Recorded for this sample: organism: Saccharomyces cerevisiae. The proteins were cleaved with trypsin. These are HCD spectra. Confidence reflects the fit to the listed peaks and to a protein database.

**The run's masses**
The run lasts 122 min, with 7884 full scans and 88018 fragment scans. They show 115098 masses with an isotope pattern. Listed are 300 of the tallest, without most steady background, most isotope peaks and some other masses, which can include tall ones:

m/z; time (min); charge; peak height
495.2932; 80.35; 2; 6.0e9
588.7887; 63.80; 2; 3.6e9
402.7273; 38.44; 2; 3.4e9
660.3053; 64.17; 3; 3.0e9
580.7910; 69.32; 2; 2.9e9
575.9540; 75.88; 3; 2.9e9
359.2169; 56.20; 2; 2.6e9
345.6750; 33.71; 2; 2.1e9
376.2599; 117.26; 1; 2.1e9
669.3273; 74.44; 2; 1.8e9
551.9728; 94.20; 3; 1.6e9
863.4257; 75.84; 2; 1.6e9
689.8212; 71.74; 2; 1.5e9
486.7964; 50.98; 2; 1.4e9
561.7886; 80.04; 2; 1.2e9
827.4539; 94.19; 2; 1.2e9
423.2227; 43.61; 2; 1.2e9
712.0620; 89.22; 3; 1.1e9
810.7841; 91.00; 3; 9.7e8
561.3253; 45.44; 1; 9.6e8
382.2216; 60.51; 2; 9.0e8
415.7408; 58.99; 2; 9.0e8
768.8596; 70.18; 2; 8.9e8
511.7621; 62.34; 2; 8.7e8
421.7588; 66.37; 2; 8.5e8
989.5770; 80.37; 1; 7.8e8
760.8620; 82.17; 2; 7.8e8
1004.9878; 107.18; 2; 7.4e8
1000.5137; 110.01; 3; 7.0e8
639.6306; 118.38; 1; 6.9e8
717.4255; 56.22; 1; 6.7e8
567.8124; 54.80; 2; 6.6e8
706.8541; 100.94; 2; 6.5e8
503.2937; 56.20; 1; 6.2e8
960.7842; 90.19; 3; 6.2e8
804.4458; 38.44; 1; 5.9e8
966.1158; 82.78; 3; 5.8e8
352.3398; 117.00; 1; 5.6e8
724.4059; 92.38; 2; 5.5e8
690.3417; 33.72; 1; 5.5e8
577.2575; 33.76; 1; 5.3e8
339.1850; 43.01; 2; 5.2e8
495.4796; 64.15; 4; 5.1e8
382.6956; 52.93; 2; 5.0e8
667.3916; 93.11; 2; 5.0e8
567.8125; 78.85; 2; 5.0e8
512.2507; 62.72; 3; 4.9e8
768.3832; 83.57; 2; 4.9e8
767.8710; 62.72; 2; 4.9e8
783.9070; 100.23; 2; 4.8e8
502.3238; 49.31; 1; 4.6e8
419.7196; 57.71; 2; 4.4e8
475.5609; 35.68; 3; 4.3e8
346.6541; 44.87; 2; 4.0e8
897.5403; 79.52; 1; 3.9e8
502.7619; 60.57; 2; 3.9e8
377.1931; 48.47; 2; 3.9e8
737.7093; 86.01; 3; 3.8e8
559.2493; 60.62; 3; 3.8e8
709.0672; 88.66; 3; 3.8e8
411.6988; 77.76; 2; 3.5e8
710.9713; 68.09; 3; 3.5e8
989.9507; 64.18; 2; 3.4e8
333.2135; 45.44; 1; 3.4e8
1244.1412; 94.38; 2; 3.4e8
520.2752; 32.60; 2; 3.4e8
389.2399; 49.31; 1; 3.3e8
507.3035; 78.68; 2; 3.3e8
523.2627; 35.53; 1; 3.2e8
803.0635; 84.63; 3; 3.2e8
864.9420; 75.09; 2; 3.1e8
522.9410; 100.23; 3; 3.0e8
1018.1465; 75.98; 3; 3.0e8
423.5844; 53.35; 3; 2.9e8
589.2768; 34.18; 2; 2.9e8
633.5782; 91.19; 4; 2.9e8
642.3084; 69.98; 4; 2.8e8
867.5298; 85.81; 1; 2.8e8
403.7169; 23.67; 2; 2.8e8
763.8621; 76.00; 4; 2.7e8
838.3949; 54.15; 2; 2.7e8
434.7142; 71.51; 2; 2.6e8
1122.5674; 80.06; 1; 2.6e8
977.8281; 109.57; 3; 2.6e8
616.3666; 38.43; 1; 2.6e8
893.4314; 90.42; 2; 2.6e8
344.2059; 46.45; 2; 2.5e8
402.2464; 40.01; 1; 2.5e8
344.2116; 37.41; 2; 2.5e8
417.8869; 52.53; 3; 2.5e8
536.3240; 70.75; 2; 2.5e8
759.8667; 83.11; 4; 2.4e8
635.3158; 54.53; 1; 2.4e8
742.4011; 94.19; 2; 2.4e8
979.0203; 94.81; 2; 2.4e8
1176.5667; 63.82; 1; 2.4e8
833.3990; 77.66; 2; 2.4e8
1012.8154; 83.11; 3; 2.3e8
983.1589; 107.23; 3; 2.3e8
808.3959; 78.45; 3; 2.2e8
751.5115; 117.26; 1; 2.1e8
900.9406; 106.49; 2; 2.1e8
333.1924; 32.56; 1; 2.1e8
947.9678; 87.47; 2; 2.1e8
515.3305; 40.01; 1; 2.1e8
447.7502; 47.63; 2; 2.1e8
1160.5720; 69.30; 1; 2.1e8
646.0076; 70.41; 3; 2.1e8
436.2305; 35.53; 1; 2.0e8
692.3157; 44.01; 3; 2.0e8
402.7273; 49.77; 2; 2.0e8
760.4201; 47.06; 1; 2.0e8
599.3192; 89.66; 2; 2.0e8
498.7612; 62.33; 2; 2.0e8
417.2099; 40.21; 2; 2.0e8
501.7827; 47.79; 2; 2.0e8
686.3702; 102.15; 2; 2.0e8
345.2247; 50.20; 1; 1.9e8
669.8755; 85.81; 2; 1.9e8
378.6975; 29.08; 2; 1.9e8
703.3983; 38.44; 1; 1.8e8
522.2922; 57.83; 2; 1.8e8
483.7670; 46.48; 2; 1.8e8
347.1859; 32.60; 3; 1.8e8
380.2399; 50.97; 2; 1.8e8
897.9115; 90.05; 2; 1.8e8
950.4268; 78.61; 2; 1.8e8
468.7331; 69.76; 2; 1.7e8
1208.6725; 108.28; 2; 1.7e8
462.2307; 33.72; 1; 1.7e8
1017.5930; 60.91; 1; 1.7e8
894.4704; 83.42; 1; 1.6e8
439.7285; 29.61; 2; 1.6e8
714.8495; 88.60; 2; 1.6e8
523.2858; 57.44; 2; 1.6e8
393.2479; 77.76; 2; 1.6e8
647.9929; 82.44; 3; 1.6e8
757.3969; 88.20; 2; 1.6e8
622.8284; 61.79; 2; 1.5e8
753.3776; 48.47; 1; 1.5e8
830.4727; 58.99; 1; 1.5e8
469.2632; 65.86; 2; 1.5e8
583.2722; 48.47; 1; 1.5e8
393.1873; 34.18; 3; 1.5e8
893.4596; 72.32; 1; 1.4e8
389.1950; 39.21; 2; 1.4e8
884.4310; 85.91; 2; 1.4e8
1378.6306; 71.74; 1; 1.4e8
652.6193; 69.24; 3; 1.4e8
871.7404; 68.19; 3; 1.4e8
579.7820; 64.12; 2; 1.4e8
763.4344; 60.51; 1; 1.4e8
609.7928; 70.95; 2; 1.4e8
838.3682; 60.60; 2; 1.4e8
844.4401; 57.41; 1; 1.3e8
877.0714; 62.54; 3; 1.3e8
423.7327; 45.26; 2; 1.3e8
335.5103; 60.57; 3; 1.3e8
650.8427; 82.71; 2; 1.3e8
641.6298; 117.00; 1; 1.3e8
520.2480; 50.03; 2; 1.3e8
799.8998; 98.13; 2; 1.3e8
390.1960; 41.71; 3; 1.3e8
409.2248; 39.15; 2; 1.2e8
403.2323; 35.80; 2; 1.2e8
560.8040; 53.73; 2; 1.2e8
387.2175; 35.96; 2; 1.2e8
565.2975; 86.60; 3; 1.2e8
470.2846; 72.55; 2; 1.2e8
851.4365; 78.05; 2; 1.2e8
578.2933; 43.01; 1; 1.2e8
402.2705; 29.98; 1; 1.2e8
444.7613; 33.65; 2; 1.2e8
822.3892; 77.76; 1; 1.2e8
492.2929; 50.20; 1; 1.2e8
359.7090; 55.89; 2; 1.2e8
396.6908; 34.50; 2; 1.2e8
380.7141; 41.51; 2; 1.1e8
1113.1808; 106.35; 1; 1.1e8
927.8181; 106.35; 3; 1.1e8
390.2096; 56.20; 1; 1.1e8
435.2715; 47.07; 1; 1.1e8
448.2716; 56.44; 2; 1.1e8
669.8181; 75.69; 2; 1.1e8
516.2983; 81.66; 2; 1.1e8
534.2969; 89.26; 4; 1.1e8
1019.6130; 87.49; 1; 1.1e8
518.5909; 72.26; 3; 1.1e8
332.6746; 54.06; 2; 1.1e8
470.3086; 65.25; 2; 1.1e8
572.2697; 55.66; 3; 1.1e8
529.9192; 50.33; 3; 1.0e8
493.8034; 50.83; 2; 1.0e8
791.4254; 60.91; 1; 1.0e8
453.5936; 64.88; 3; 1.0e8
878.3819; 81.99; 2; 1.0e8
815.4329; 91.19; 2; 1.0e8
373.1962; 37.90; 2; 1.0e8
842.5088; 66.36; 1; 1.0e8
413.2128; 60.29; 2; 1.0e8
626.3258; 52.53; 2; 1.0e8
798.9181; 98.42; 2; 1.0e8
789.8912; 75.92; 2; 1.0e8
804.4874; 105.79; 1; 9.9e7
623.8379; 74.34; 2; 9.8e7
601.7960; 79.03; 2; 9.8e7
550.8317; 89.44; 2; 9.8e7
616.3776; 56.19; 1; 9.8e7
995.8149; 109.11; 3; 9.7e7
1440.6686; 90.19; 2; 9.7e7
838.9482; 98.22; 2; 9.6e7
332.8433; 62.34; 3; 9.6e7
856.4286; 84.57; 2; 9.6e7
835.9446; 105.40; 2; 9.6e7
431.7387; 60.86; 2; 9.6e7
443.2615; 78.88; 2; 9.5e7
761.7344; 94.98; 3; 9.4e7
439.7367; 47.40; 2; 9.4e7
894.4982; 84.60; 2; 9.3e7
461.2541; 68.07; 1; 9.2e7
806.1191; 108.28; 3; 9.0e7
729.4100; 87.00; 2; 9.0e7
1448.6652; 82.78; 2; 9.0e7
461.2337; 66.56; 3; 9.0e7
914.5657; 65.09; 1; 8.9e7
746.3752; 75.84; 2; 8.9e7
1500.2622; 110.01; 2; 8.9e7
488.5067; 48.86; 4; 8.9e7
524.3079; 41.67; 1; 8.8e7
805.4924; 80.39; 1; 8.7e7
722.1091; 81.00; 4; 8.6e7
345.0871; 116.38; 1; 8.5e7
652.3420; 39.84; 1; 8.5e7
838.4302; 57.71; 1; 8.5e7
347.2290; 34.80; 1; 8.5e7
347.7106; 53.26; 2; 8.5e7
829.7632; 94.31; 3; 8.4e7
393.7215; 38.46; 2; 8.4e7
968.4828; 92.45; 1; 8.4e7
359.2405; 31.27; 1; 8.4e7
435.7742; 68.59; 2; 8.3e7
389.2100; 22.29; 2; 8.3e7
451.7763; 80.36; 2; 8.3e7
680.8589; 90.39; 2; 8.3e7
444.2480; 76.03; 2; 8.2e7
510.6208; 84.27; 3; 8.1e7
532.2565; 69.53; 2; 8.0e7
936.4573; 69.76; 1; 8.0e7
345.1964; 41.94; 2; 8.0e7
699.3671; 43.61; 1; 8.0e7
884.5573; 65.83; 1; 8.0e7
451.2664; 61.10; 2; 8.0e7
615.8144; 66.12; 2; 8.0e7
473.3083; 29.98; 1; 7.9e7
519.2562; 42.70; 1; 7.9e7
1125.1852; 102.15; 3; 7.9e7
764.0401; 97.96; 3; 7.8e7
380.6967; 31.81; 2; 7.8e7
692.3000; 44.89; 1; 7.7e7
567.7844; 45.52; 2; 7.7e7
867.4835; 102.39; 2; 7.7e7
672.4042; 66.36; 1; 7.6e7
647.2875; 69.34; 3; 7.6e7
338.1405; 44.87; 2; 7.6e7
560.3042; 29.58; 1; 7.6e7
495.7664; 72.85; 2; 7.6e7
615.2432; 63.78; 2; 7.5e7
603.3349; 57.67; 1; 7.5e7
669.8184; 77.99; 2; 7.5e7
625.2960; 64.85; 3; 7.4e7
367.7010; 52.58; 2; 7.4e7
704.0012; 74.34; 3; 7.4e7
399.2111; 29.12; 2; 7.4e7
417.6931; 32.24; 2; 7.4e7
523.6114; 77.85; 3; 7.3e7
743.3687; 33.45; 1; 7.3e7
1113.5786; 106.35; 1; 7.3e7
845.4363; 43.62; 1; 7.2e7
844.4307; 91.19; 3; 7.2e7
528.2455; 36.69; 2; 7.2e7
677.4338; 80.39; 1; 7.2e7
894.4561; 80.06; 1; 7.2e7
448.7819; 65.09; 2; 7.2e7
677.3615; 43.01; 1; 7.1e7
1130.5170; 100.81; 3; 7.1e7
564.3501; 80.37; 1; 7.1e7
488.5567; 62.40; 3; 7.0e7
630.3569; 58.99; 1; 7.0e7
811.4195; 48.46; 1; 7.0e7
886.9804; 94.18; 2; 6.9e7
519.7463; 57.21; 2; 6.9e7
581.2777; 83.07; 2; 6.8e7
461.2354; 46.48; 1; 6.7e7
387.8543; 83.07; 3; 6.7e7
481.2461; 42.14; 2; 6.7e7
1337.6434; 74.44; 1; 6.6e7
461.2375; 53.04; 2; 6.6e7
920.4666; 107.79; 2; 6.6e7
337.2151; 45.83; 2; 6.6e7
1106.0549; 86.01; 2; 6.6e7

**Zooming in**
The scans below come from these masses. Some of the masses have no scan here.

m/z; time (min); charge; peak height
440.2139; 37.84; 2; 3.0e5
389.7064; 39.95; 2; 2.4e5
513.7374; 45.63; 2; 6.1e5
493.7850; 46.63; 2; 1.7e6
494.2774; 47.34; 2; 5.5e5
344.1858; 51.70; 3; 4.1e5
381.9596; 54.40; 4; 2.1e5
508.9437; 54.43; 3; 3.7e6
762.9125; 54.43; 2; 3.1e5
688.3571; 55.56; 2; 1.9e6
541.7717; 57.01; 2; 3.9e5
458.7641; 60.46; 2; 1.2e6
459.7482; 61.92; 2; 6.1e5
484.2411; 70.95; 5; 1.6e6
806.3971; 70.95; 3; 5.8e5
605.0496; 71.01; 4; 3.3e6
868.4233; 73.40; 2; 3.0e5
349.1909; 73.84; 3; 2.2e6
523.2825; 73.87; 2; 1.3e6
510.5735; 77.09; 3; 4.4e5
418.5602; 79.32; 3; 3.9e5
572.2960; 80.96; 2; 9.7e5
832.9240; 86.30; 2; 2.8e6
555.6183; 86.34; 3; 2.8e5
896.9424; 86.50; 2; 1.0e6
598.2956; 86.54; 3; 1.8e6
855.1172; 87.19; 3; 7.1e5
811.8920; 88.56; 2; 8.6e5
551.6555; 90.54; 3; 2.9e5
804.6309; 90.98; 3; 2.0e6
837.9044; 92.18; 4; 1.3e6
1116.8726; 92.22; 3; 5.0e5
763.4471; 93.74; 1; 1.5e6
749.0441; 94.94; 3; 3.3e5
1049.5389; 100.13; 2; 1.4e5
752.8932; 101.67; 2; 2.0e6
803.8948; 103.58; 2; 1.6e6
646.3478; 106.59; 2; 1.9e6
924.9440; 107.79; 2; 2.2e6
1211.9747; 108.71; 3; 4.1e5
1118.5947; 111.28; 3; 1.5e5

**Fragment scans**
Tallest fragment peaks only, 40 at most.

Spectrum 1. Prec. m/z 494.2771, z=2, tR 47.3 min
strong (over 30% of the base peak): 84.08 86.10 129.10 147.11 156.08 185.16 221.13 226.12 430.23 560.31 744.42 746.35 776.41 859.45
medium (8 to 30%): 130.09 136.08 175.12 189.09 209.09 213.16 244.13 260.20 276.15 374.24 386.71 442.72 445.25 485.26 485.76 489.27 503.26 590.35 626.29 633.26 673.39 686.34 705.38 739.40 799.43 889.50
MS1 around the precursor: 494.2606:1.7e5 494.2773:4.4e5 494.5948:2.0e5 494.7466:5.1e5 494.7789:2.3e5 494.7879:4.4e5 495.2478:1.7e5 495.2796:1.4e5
Explained peaks:
y1: 147.11
y2: 260.20
y3: 374.24
y4: 489.27
y5: 560.31
y6: 673.39
y7: 744.42
y8: 859.45
y8(2+): 430.23
b2: 244.13
y1-18: 129.10
y1-17: 130.09
b2-18: 226.12
precursor-17(2+): 485.76
imm. K-17: 84.08
imm. L/I: 86.10
Proposed peptide: KDALAN[Deamidated]NIK
How sure: 0.95
Other possibilities: none

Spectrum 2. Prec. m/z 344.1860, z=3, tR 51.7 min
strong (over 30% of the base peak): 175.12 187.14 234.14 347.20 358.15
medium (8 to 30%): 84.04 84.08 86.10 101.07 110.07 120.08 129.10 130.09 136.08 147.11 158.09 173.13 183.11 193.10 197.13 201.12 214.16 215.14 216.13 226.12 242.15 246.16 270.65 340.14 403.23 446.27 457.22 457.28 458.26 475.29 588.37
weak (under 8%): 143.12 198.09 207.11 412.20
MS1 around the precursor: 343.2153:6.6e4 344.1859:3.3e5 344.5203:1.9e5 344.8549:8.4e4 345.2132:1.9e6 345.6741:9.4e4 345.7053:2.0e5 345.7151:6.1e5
Explained peaks:
y1: 175.12
y2: 246.16
y3: 347.20
y4: 446.27
b3: 358.15
b4: 457.22
y1-17: 158.09
b3-18: 340.14
a2: 193.10
imm. Q-17: 84.04
imm. Q: 101.07
imm. H: 110.07
imm. Y: 136.08
Proposed peptide: GYHVQVTAR
How sure: 0.99
Other possibilities: none

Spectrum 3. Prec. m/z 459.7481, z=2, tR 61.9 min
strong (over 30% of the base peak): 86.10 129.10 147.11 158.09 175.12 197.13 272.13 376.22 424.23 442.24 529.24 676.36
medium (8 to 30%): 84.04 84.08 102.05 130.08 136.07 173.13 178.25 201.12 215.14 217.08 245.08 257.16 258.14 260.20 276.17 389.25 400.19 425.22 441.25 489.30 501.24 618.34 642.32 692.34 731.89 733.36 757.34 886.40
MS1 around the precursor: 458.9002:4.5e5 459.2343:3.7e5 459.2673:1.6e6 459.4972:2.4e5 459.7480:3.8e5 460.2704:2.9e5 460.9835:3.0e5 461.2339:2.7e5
Explained peaks:
y1: 147.11
y3: 376.22
y4: 489.30
y6: 733.36
y1-18: 129.10
y1-17: 130.08
y2-18: 257.16
y2-17: 258.14
imm. E-18: 84.04
imm. K-17: 84.08
imm. L/I: 86.10
imm. E: 102.05
Proposed peptide: KGEDLTQK
How sure: 0.80
Other possibilities: anything else - 0.20

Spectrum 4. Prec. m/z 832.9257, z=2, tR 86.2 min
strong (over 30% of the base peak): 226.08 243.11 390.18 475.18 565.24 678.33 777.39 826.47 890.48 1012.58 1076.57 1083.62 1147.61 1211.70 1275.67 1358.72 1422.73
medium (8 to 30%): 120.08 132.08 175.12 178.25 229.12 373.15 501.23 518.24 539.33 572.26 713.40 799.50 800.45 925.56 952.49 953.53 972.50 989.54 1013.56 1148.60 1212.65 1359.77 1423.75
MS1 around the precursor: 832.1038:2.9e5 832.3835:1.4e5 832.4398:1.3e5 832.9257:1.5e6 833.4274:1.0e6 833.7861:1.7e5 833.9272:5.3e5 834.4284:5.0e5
Explained peaks:
y1: 175.12
y4: 565.24
y5: 678.33
y6: 777.39
y7: 890.48
y8: 989.54
y9: 1076.57
y10: 1147.61
y11: 1275.67
y12: 1422.73
b2: 243.11
b3: 390.18
b4: 518.24
y6-64: 713.40
y8-17: 972.50
y9-64: 1012.58
b2-17: 226.08
b3-17: 373.15
imm. F: 120.08
Proposed peptide: NQFQASVLVIQM[Oxidation]DR
How sure: 0.99
Other possibilities: none

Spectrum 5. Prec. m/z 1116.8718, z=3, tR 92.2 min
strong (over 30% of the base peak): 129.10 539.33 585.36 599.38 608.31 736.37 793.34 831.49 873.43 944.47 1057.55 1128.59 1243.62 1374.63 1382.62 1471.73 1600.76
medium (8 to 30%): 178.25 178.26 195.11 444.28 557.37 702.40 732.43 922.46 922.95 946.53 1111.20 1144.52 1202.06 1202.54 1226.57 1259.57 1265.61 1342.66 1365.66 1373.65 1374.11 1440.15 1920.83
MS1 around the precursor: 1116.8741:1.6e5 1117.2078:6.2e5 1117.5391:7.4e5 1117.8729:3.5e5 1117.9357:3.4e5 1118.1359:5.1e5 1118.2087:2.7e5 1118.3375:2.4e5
Explained peaks:
y5: 608.31
y6: 736.37
y7: 873.43
y8: 944.47
y9: 1057.55
y10: 1128.59
y11: 1243.62
y12: 1342.66
y13: 1471.73
y14: 1600.76
y17(2+): 922.46
y21(2+): 1144.52
y22(2+): 1202.06
y23(2+): 1259.57
y25(2+): 1382.62
b5: 585.36
b6: 732.43
b7: 831.49
b8: 946.53
y25-17(2+): 1374.11
b12-17: 1373.65
a5: 557.37
precursor-17(3+): 1111.20
Proposed peptide: KTELIFVDDNSQDGSVEEVDALAHQGYNVR
How sure: 0.99
Other possibilities: none

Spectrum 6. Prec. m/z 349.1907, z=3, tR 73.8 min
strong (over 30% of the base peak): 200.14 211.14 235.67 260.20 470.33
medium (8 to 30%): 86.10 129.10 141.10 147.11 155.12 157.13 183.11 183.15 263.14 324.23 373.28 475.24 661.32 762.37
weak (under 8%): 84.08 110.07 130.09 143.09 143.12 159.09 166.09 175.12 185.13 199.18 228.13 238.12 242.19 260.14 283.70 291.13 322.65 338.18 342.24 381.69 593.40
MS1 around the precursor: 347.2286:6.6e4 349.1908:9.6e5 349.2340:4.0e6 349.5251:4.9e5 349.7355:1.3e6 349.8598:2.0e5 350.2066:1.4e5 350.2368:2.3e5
Explained peaks:
y1: 175.12
y2: 338.18
y3: 475.24
y3(2+): 238.12
y4: 661.32
y5: 762.37
y5(2+): 381.69
y4-17(2+): 322.65
a2: 143.12
imm. L/I: 86.10
imm. H: 110.07
imm. W: 159.09
Proposed peptide: VALTWHYR
How sure: 0.99
Other possibilities: none

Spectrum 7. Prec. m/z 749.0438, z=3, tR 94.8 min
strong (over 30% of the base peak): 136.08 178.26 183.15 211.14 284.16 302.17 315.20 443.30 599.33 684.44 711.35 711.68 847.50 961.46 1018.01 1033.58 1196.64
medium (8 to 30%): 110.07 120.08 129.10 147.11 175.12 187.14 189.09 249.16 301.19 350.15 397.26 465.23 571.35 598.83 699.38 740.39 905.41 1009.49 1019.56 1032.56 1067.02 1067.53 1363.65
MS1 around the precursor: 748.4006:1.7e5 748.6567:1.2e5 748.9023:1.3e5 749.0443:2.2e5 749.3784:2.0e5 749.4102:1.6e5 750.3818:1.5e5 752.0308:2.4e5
Explained peaks:
y1: 147.11
y3: 397.26
y6: 740.39
y11: 1363.65
y16(2+): 961.46
y17(2+): 1018.01
y18(3+): 711.35
b2: 211.14
y1-18: 129.10
y17-17(2+): 1009.49
a2: 183.15
imm. H: 110.07
y18(3+) 13C: 711.68
Proposed peptide: IPIIENMAHEDELIDDLHK
How sure: 0.90
Other possibilities: none

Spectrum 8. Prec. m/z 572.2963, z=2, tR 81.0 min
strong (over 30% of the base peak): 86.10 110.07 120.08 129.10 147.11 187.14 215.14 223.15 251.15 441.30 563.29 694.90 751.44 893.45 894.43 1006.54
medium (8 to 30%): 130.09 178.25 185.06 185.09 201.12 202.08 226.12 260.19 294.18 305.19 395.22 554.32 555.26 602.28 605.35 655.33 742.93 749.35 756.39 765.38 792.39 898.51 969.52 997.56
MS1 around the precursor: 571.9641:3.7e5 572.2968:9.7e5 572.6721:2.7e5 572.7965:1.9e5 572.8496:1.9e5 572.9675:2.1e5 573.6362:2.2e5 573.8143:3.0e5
Explained peaks:
y1: 147.11
y2: 294.18
y3: 395.22
y6: 792.39
y7: 893.45
y8: 1006.54
b2: 251.15
b5: 602.28
b6: 749.35
y1-18: 129.10
y1-17: 130.09
a2: 223.15
precursor-18(2+): 563.29
LT-28 internal: 187.14
LT internal: 215.14
imm. L/I: 86.10
imm. H: 110.07
imm. F: 120.08
Proposed peptide: HLTSYFTFK
How sure: 0.99
Other possibilities: none

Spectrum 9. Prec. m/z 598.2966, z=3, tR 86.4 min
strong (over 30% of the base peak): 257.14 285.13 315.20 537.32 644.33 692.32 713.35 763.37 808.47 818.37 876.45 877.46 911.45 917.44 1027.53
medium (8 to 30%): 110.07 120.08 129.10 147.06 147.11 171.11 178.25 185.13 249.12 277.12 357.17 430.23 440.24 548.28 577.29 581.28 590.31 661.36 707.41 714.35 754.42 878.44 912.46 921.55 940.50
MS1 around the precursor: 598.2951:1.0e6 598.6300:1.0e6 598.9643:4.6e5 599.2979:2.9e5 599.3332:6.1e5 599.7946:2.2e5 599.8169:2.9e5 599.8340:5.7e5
Explained peaks:
y1: 147.11
y3: 315.20
y4: 430.23
y5: 577.29
y6: 692.32
y7: 763.37
y8: 876.45
b6: 644.33
b7: 818.37
b8: 917.44
y1-18: 129.10
LA internal: 185.13
imm. F: 120.08
Proposed peptide: KATVDEC[+71.0371]VLADFDPAK
How sure: 0.90
Other possibilities: none

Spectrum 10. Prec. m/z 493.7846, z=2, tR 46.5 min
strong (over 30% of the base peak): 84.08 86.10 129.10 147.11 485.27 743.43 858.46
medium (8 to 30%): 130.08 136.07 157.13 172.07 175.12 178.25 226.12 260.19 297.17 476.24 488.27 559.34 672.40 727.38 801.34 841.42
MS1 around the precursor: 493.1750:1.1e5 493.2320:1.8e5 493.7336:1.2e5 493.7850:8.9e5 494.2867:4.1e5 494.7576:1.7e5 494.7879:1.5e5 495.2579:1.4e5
Compared with scan 1, the neutral mass is about 0.99 Da lighter. Shared peaks include that scan's y1 and y2. Moved by the same mass: that scan's y4 to 488.27, y6 to 672.40, y7 to 743.43, y8 to 858.46.
Explained peaks:
y1: 147.11
y2: 260.19
y4: 488.27
y6: 672.40
y7: 743.43
y8: 858.46
b7: 727.38
y1-18: 129.10
y1-17: 130.08
y8-17: 841.42
b2-18: 226.12
precursor-17(2+): 485.27
imm. K-17: 84.08
imm. L/I: 86.10
Proposed peptide: KDALANNIK
How sure: 0.99
Other possibilities: none

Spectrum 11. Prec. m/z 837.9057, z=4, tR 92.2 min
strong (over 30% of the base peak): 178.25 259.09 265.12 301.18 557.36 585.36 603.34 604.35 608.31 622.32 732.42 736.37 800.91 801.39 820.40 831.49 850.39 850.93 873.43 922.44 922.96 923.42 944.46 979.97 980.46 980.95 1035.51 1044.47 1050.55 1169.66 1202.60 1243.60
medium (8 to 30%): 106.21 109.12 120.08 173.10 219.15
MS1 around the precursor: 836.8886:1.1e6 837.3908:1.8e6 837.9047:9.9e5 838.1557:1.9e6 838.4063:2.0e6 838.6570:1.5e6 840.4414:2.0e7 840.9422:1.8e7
Same neutral mass as scan 5, at another charge and at about the same time. Shared peaks include that scan's b6, b7, y5, y6, y7, y8, y11 and y17(2+).
Explained peaks:
y5: 608.31
y6: 736.37
y7: 873.43
y8: 944.46
y11: 1243.60
y11(2+): 622.32
y17(2+): 922.44
y18(2+): 979.97
b5: 585.36
b6: 732.42
b7: 831.49
b19-18(2+): 1044.47
imm. F: 120.08
Proposed peptide: KTELIFVDDNSQDGSVEEVDALAHQGYNVR
How sure: 0.90
Other possibilities: none

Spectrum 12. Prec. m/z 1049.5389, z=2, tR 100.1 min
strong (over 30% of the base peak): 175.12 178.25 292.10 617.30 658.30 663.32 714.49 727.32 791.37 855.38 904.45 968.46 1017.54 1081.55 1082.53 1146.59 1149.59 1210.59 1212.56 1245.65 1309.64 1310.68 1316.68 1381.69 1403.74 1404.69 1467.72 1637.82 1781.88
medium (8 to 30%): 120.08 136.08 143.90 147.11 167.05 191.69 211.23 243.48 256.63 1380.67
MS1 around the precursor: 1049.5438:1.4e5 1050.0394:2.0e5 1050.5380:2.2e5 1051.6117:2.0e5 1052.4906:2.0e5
Explained peaks:
y1: 175.12
y6: 727.32
y7: 855.38
y8: 968.46
y9: 1081.55
y10: 1210.59
y11: 1309.64
y12: 1380.67
y13: 1467.72
y15: 1637.82
b10: 1017.54
y6-64: 663.32
y10-64: 1146.59
SM[Oxidation]G internal: 292.10
imm. Y: 136.08
Proposed peptide: LISM[Oxidation]GLSAVEIIQGYNM[Oxidation]AR
How sure: 0.99
Other possibilities: none

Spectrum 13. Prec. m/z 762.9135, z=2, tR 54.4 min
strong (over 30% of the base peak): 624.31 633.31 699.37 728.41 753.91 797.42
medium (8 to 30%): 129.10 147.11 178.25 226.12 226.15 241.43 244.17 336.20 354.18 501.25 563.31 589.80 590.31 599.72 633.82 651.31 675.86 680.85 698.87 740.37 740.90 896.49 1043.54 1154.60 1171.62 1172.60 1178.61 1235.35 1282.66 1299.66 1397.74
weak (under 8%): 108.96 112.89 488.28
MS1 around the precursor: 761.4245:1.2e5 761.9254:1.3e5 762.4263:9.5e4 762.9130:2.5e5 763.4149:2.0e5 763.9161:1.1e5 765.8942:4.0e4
Explained peaks:
y1: 147.11
y5: 563.31
y7: 797.42
y8: 896.49
y9: 1043.54
y10: 1171.62
y11: 1299.66
y12(2+): 698.87
b2: 226.15
b6: 728.41
b10: 1178.61
b10(2+): 589.80
b11(2+): 633.31
y1-18: 129.10
y10-17: 1154.60
y11-17: 1282.66
b3-18: 336.20
b11-18(2+): 624.31
b12-18(2+): 680.85
precursor-18(2+): 753.91
PQ internal: 226.12
PQQ internal: 354.18
PQQF internal: 501.25
PHSESI internal: 651.31
y12(2+) 13C: 699.37
Proposed peptide: KPQQFVPHSESIK
How sure: 0.99
Other possibilities: none

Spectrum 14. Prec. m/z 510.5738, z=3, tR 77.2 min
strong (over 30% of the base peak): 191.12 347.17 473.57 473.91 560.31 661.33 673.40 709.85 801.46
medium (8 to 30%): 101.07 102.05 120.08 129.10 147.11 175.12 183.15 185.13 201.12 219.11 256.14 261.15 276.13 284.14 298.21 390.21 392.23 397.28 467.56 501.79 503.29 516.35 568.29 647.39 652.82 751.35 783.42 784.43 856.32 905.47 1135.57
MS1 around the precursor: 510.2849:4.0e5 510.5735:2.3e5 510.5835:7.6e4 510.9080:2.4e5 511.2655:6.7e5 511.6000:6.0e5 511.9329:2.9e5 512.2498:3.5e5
Explained peaks:
y1: 147.11
y2: 261.15
b7: 856.32
y1-18: 129.10
a2: 183.15
imm. Q: 101.07
imm. E: 102.05
imm. F: 120.08
Proposed peptide: LPFESEEAQTLNK, carrying an aluminium ion in place of three protons (+23.958 Da) at an undetermined site
How sure: 0.40
Other possibilities: anything else - 0.60

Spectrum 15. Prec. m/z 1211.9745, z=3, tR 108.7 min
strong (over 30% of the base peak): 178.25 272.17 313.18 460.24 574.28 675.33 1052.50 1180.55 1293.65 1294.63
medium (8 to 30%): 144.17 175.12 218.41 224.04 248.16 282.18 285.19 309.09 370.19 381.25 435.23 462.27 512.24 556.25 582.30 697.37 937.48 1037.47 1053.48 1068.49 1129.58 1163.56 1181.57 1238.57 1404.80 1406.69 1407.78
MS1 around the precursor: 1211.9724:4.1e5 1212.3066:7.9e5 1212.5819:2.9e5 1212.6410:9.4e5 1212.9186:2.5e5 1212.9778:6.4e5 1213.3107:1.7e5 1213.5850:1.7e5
Explained peaks:
y2: 248.16
y4: 460.24
y5: 574.28
y6: 675.33
y8: 937.48
y9: 1052.50
y10: 1180.55
y11: 1293.65
y12: 1406.69
b4: 313.18
PAL internal: 282.18
Proposed peptide: AGALLGIGISASGVHDGEVEPALLLLQDYVTNPDTK
How sure: 0.90
Other possibilities: none

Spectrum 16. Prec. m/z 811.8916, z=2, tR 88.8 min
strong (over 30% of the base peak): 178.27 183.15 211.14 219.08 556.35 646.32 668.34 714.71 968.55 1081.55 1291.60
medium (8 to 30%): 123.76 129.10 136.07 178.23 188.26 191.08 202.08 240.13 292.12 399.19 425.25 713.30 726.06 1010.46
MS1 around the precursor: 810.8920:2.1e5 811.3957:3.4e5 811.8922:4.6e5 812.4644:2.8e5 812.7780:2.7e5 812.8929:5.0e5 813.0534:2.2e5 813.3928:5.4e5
Explained peaks:
y9: 1010.46
y12: 1291.60
y12(2+): 646.32
b2: 219.08
y1-18: 129.10
a2: 191.08
Proposed peptide: SMIPLADM[Oxidation]LNADTSK
How sure: 0.60
Other possibilities: anything else - 0.40

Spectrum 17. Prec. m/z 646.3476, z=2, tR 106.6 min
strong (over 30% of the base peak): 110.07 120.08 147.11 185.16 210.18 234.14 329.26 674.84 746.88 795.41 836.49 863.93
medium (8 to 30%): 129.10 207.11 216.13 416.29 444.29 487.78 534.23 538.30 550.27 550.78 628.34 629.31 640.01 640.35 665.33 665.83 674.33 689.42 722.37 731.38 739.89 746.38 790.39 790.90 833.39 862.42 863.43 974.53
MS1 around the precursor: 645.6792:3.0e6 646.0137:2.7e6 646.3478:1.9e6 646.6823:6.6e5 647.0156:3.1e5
Explained peaks: no assignments
Proposed peptide: no reliable match

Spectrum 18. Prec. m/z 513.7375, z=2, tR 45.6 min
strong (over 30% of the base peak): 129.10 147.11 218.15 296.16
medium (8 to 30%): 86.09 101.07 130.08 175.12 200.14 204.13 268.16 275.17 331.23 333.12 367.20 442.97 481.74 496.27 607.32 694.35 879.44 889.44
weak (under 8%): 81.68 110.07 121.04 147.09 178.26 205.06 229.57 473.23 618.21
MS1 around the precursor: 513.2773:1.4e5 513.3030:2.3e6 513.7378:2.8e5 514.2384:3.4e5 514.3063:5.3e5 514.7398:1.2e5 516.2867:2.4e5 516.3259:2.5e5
Explained peaks:
y1: 147.11
y2: 204.13
y3: 275.17
y6: 607.32
y7: 694.35
y9: 879.44
b2: 205.06
b3: 333.12
y1-18: 129.10
y1-17: 130.08
precursor-64(2+): 481.74
imm. Q: 101.07
Proposed peptide: M[Oxidation]GQSFNAAGK
How sure: 0.99
Other possibilities: none

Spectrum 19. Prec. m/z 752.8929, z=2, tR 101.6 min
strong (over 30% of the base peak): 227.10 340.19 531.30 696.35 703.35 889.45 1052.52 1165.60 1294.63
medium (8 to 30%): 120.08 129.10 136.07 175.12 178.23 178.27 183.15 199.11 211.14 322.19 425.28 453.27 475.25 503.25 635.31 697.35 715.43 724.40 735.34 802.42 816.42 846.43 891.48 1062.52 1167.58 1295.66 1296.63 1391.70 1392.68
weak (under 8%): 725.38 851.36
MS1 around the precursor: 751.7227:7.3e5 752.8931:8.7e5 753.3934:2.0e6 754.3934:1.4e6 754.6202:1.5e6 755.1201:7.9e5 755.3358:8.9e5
Explained peaks:
y1: 175.12
y4: 531.30
y6: 703.35
y8: 889.45
y9: 1052.52
y10: 1165.60
y11: 1294.63
y12: 1391.70
y12(2+): 696.35
b2: 211.14
b3: 340.19
b4: 453.27
b7: 802.42
a2: 183.15
PE-28 internal: 199.11
PE internal: 227.10
PEIY internal: 503.25
imm. Y: 136.07
Proposed peptide: IPEIYSVGDWGIR
How sure: 0.99
Other possibilities: none

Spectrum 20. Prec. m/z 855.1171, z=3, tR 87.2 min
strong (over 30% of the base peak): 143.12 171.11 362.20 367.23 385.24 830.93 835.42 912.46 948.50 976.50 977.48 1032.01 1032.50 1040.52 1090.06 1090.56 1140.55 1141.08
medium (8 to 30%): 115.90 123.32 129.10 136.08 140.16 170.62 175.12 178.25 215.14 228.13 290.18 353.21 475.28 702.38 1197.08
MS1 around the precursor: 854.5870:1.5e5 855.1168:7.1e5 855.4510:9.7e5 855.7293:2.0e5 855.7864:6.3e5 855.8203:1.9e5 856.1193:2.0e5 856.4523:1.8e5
Explained peaks:
y3: 362.20
y8: 835.42
y9: 948.50
y15(2+): 830.93
y16(2+): 912.46
y17(2+): 976.50
y18(2+): 1040.52
y19(2+): 1090.06
b2: 171.11
b4: 385.24
y1-18: 129.10
y18-17(2+): 1032.01
b4-18: 367.23
a2: 143.12
imm. Y: 136.08
y18-17(2+) 13C: 1032.50
y19(2+) 13C: 1090.56
Proposed peptide: GILTVQQYADREQLLGSSEISQK
How sure: 0.90
Other possibilities: none

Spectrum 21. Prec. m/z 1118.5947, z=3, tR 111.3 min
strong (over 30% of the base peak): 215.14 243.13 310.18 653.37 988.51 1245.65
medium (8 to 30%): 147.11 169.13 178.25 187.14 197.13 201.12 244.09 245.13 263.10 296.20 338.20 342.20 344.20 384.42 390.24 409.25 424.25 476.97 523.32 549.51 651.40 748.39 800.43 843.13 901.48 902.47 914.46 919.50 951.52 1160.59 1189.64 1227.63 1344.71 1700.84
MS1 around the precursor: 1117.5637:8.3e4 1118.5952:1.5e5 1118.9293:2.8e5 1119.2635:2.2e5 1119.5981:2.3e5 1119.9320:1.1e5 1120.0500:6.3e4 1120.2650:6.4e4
Explained peaks:
y1: 147.11
y2: 310.18
y3: 409.25
y5: 653.37
y6: 800.43
y7: 901.48
y8: 988.51
y11: 1245.65
y12: 1344.71
b2: 243.13
b3: 342.20
y11-18: 1227.63
a2: 215.14
VP-28 internal: 169.13
VP internal: 197.13
SL internal: 201.12
DQ internal: 244.09
FP internal: 245.13
FD internal: 263.10
VPV internal: 296.20
PFV internal: 344.20
PVLN internal: 424.25
PVLNV internal: 523.32
Proposed peptide: EIVPVLNVNQATIFDIDQVGSLSTFPFVYK
How sure: 0.90
Other possibilities: none

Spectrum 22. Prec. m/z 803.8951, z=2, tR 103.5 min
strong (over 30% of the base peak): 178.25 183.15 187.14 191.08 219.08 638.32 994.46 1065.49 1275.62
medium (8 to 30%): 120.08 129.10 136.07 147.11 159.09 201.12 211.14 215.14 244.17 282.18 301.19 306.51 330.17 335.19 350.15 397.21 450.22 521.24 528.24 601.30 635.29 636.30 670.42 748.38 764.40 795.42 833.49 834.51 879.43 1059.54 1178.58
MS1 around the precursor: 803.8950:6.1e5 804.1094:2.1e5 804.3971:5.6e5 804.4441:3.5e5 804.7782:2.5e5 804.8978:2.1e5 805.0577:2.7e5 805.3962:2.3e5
Explained peaks:
y1: 147.11
y3: 335.19
y4: 450.22
y6: 635.29
y7: 748.38
y8: 879.43
y9: 994.46
y10: 1065.49
y11: 1178.58
y12: 1275.62
y12(2+): 638.32
b2: 219.08
y1-18: 129.10
a2: 191.08
IP-28 internal: 183.15
IP internal: 211.14
PLA internal: 282.18
PLAD internal: 397.21
Proposed peptide: SMIPLADMLNADTSK
How sure: 0.99
Other possibilities: none

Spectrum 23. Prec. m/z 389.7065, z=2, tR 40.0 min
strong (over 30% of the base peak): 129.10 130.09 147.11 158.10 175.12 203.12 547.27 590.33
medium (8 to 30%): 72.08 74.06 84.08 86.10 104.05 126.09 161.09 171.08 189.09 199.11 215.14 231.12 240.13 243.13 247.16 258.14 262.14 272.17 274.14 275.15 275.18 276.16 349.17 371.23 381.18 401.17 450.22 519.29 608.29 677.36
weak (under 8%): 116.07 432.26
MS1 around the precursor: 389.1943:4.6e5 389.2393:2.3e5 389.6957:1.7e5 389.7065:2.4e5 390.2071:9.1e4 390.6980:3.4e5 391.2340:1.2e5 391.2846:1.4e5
Explained peaks:
y1: 175.12
y4: 432.26
y5: 519.29
y6: 590.33
y7: 677.36
b2: 189.09
b6: 547.27
b2-18: 171.08
a1: 74.06
a2: 161.09
SIG-18 internal: 240.13
SIG internal: 258.14
imm. L/I: 86.10
Proposed peptide: TSASSIGR
How sure: 0.99
Other possibilities: none

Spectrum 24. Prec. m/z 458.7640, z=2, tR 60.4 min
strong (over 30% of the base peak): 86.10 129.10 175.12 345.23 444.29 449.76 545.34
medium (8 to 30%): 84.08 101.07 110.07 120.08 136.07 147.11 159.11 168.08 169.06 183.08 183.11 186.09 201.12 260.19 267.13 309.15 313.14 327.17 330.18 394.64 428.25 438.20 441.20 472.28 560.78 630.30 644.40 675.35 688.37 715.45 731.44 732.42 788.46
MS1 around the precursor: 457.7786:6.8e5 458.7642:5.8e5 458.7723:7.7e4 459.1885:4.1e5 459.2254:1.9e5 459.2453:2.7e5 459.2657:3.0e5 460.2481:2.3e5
Explained peaks:
y1: 175.12
y3: 345.23
y4: 444.29
y5: 545.34
y6: 644.40
y7: 731.44
y8: 788.46
b2: 186.09
b2-18: 168.08
b2-17: 169.06
a1: 101.07
precursor-18(2+): 449.76
VT-18 internal: 183.11
VT internal: 201.12
imm. L/I: 86.10
Proposed peptide: QGSVTVGLR
How sure: 0.99
Other possibilities: none

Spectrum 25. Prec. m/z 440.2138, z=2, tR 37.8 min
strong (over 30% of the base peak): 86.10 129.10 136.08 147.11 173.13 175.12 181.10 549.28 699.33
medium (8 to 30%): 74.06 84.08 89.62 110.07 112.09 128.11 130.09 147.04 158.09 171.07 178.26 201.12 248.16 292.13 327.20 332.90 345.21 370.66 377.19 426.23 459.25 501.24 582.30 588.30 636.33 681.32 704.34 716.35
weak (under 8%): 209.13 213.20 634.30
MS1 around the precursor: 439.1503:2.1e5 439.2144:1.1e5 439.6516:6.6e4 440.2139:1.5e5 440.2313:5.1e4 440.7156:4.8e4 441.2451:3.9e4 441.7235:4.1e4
Explained peaks:
y1: 147.11
y2: 248.16
y3: 345.21
y4: 459.25
y5: 588.30
y6: 716.35
b2: 292.13
y1-18: 129.10
y1-17: 130.09
y3-18: 327.20
y6-17: 699.33
imm. T: 74.06
imm. K-17: 84.08
imm. Y: 136.08
Proposed peptide: YQENPTK
How sure: 0.99
Other possibilities: none

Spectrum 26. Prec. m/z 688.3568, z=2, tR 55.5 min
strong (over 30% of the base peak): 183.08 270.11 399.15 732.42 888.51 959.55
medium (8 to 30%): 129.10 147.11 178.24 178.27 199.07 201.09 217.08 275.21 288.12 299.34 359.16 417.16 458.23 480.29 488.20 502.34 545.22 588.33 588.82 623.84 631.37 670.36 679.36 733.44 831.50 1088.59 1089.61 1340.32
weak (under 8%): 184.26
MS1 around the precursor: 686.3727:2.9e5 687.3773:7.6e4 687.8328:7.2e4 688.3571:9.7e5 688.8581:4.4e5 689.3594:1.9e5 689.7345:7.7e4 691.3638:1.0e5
Explained peaks:
y1: 147.11
y2: 275.21
y4: 502.34
y5: 631.37
y6: 732.42
y7: 831.50
y8: 888.51
y9: 959.55
y9(2+): 480.29
y10: 1088.59
y11(2+): 588.33
y12(2+): 623.84
b2: 201.09
b3: 288.12
b4: 417.16
b5: 488.20
b6: 545.22
y1-18: 129.10
b2-18: 183.08
b3-18: 270.11
b4-18: 399.15
precursor-18(2+): 679.36
TEQ internal: 359.16
Proposed peptide: [Acetyl]-SASEAGVTEQVKK
How sure: 0.99
Other possibilities: none

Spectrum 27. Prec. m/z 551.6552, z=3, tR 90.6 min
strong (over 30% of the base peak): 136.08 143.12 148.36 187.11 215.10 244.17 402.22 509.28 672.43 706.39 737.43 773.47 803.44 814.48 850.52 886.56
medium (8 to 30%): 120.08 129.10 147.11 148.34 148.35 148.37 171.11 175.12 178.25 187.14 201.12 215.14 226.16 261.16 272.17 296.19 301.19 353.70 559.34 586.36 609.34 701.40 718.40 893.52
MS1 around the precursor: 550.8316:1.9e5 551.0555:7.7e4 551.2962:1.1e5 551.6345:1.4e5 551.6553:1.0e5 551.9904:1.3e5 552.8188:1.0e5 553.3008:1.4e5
Explained peaks:
y1: 175.12
y5: 609.34
y6: 706.39
y6(2+): 353.70
y7: 803.44
y7(2+): 402.22
b2: 226.16
b7: 737.43
b8: 850.52
b5-18: 509.28
imm. F: 120.08
imm. Y: 136.08
Proposed peptide: KPGFPPLLPPSYIAR
How sure: 0.90
Other possibilities: none

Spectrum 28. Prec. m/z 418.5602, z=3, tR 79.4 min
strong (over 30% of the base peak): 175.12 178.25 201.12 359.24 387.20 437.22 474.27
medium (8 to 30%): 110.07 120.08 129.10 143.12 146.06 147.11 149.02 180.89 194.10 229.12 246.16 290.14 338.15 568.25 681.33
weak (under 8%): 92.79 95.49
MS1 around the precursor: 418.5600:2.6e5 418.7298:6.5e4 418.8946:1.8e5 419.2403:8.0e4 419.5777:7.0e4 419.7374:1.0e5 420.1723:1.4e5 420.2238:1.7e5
Explained peaks:
y1: 175.12
y2: 246.16
y3: 359.24
y4: 474.27
b3: 338.15
b4: 437.22
b5: 568.25
b6: 681.33
y4-17(2+): 229.12
imm. H: 110.07
Proposed peptide: AEHVMLVDLAR
How sure: 0.99
Other possibilities: none

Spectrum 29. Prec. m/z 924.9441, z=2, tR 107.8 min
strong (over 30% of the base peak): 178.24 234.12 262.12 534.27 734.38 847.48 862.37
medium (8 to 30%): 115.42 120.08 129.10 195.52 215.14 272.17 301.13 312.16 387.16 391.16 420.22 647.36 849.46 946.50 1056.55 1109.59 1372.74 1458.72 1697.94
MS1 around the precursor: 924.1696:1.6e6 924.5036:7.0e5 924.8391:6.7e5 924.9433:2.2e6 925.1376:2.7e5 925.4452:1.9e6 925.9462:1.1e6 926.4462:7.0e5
Explained peaks:
y3: 420.22
y4: 534.27
y6: 734.38
y9: 1109.59
y12: 1458.72
b2: 262.12
b3: 391.16
y1-18: 129.10
a2: 234.12
NW internal: 301.13
imm. F: 120.08
Proposed peptide: NFESDFYVLSINWSK
How sure: 0.99
Other possibilities: none

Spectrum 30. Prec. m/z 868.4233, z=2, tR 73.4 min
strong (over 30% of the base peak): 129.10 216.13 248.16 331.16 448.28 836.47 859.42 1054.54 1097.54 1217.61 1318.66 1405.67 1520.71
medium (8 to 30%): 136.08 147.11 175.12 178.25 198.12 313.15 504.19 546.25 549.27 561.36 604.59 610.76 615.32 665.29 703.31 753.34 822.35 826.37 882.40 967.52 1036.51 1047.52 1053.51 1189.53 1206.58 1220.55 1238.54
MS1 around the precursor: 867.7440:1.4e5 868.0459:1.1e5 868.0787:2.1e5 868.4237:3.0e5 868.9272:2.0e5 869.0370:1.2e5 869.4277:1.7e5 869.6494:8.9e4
Explained peaks:
y1: 147.11
y2: 248.16
y4: 448.28
y5: 561.36
y8: 836.47
y9: 967.52
y10: 1054.54
y11: 1217.61
y12: 1318.66
y13: 1405.67
y14: 1520.71
b2: 216.13
b3: 331.16
y1-18: 129.10
b2-18: 198.12
b3-18: 313.15
precursor-18(2+): 859.42
imm. Y: 136.08
Proposed peptide: SKDSTYSMSSTLSLTK
How sure: 0.99
Other possibilities: none

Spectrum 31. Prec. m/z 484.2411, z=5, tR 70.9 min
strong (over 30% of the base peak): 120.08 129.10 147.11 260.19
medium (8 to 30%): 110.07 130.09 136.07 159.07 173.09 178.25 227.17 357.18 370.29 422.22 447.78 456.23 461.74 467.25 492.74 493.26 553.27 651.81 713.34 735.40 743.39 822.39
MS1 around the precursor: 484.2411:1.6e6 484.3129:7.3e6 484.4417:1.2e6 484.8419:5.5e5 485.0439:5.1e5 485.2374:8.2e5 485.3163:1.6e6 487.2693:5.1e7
Explained peaks:
y1: 147.11
y4: 456.23
y7(2+): 422.22
y9(2+): 553.27
b6: 713.34
b6(2+): 357.18
y1-17: 130.09
y12-18(2+): 651.81
TA internal: 173.09
imm. F: 120.08
Proposed peptide: DANKFHVTALGGTFDHIHDGHK
How sure: 0.90
Other possibilities: none

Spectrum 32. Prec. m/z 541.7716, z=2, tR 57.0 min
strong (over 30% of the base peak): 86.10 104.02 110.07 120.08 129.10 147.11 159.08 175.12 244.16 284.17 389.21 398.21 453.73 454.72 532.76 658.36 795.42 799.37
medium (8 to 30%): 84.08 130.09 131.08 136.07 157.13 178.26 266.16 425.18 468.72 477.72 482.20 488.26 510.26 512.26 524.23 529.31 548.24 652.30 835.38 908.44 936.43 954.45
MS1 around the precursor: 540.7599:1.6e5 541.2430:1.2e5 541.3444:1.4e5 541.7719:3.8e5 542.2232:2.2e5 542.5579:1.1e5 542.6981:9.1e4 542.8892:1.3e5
Explained peaks:
y1: 147.11
y2: 284.17
y4: 488.26
y6: 658.36
y7: 795.42
y7(2+): 398.21
b2: 159.08
b4: 425.18
b5: 482.20
b7: 652.30
b8: 799.37
b9: 936.43
b9(2+): 468.72
y1-18: 129.10
y1-17: 130.09
y2-18: 266.16
y8-18(2+): 453.73
a2: 131.08
precursor-18(2+): 532.76
imm. K-17: 84.08
imm. L/I: 86.10
imm. H: 110.07
imm. F: 120.08
Proposed peptide: SAEHGIGFHK
How sure: 0.99
Other possibilities: none

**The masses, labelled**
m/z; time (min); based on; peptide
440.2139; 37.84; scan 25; YQENPTK
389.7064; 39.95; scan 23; TSASSIGR
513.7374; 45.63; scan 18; M[Oxidation]GQSFNAAGK
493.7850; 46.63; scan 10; KDALANNIK
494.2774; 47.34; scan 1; KDALAN[Deamidated]NIK
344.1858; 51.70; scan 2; GYHVQVTAR
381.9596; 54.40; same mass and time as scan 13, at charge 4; KPQQFVPHSESIK
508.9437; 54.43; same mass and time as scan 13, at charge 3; KPQQFVPHSESIK
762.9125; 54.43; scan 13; KPQQFVPHSESIK
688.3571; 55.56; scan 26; [Acetyl]-SASEAGVTEQVKK
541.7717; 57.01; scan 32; SAEHGIGFHK
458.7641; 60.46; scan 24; QGSVTVGLR
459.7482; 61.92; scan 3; KGEDLTQK (uncertain)
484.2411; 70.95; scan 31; DANKFHVTALGGTFDHIHDGHK
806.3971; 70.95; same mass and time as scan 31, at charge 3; DANKFHVTALGGTFDHIHDGHK
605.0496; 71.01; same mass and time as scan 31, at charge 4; DANKFHVTALGGTFDHIHDGHK
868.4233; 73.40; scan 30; SKDSTYSMSSTLSLTK
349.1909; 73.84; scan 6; VALTWHYR
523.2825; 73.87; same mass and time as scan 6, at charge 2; VALTWHYR
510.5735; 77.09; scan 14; LPFESEEAQTLNK plus an aluminium ion in place of three protons (+23.958 Da), site not determined (only a guess)
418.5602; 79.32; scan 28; AEHVMLVDLAR
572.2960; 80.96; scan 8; HLTSYFTFK
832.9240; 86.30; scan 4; NQFQASVLVIQM[Oxidation]DR
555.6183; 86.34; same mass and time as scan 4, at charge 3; NQFQASVLVIQM[Oxidation]DR
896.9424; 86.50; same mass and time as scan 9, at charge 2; KATVDEC[+71.0371]VLADFDPAK
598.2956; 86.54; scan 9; KATVDEC[+71.0371]VLADFDPAK
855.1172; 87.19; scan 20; GILTVQQYADREQLLGSSEISQK
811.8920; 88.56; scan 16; SMIPLADM[Oxidation]LNADTSK (uncertain)
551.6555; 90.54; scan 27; KPGFPPLLPPSYIAR
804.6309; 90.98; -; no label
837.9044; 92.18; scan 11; KTELIFVDDNSQDGSVEEVDALAHQGYNVR
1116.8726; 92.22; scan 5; KTELIFVDDNSQDGSVEEVDALAHQGYNVR
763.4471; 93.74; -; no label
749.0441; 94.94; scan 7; IPIIENMAHEDELIDDLHK
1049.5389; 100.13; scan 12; LISM[Oxidation]GLSAVEIIQGYNM[Oxidation]AR
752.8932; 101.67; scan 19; IPEIYSVGDWGIR
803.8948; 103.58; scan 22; SMIPLADMLNADTSK
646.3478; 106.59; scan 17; no label
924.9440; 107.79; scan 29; NFESDFYVLSINWSK
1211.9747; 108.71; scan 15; AGALLGIGISASGVHDGEVEPALLLLQDYVTNPDTK
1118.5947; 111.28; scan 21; EIVPVLNVNQATIFDIDQVGSLSTFPFVYK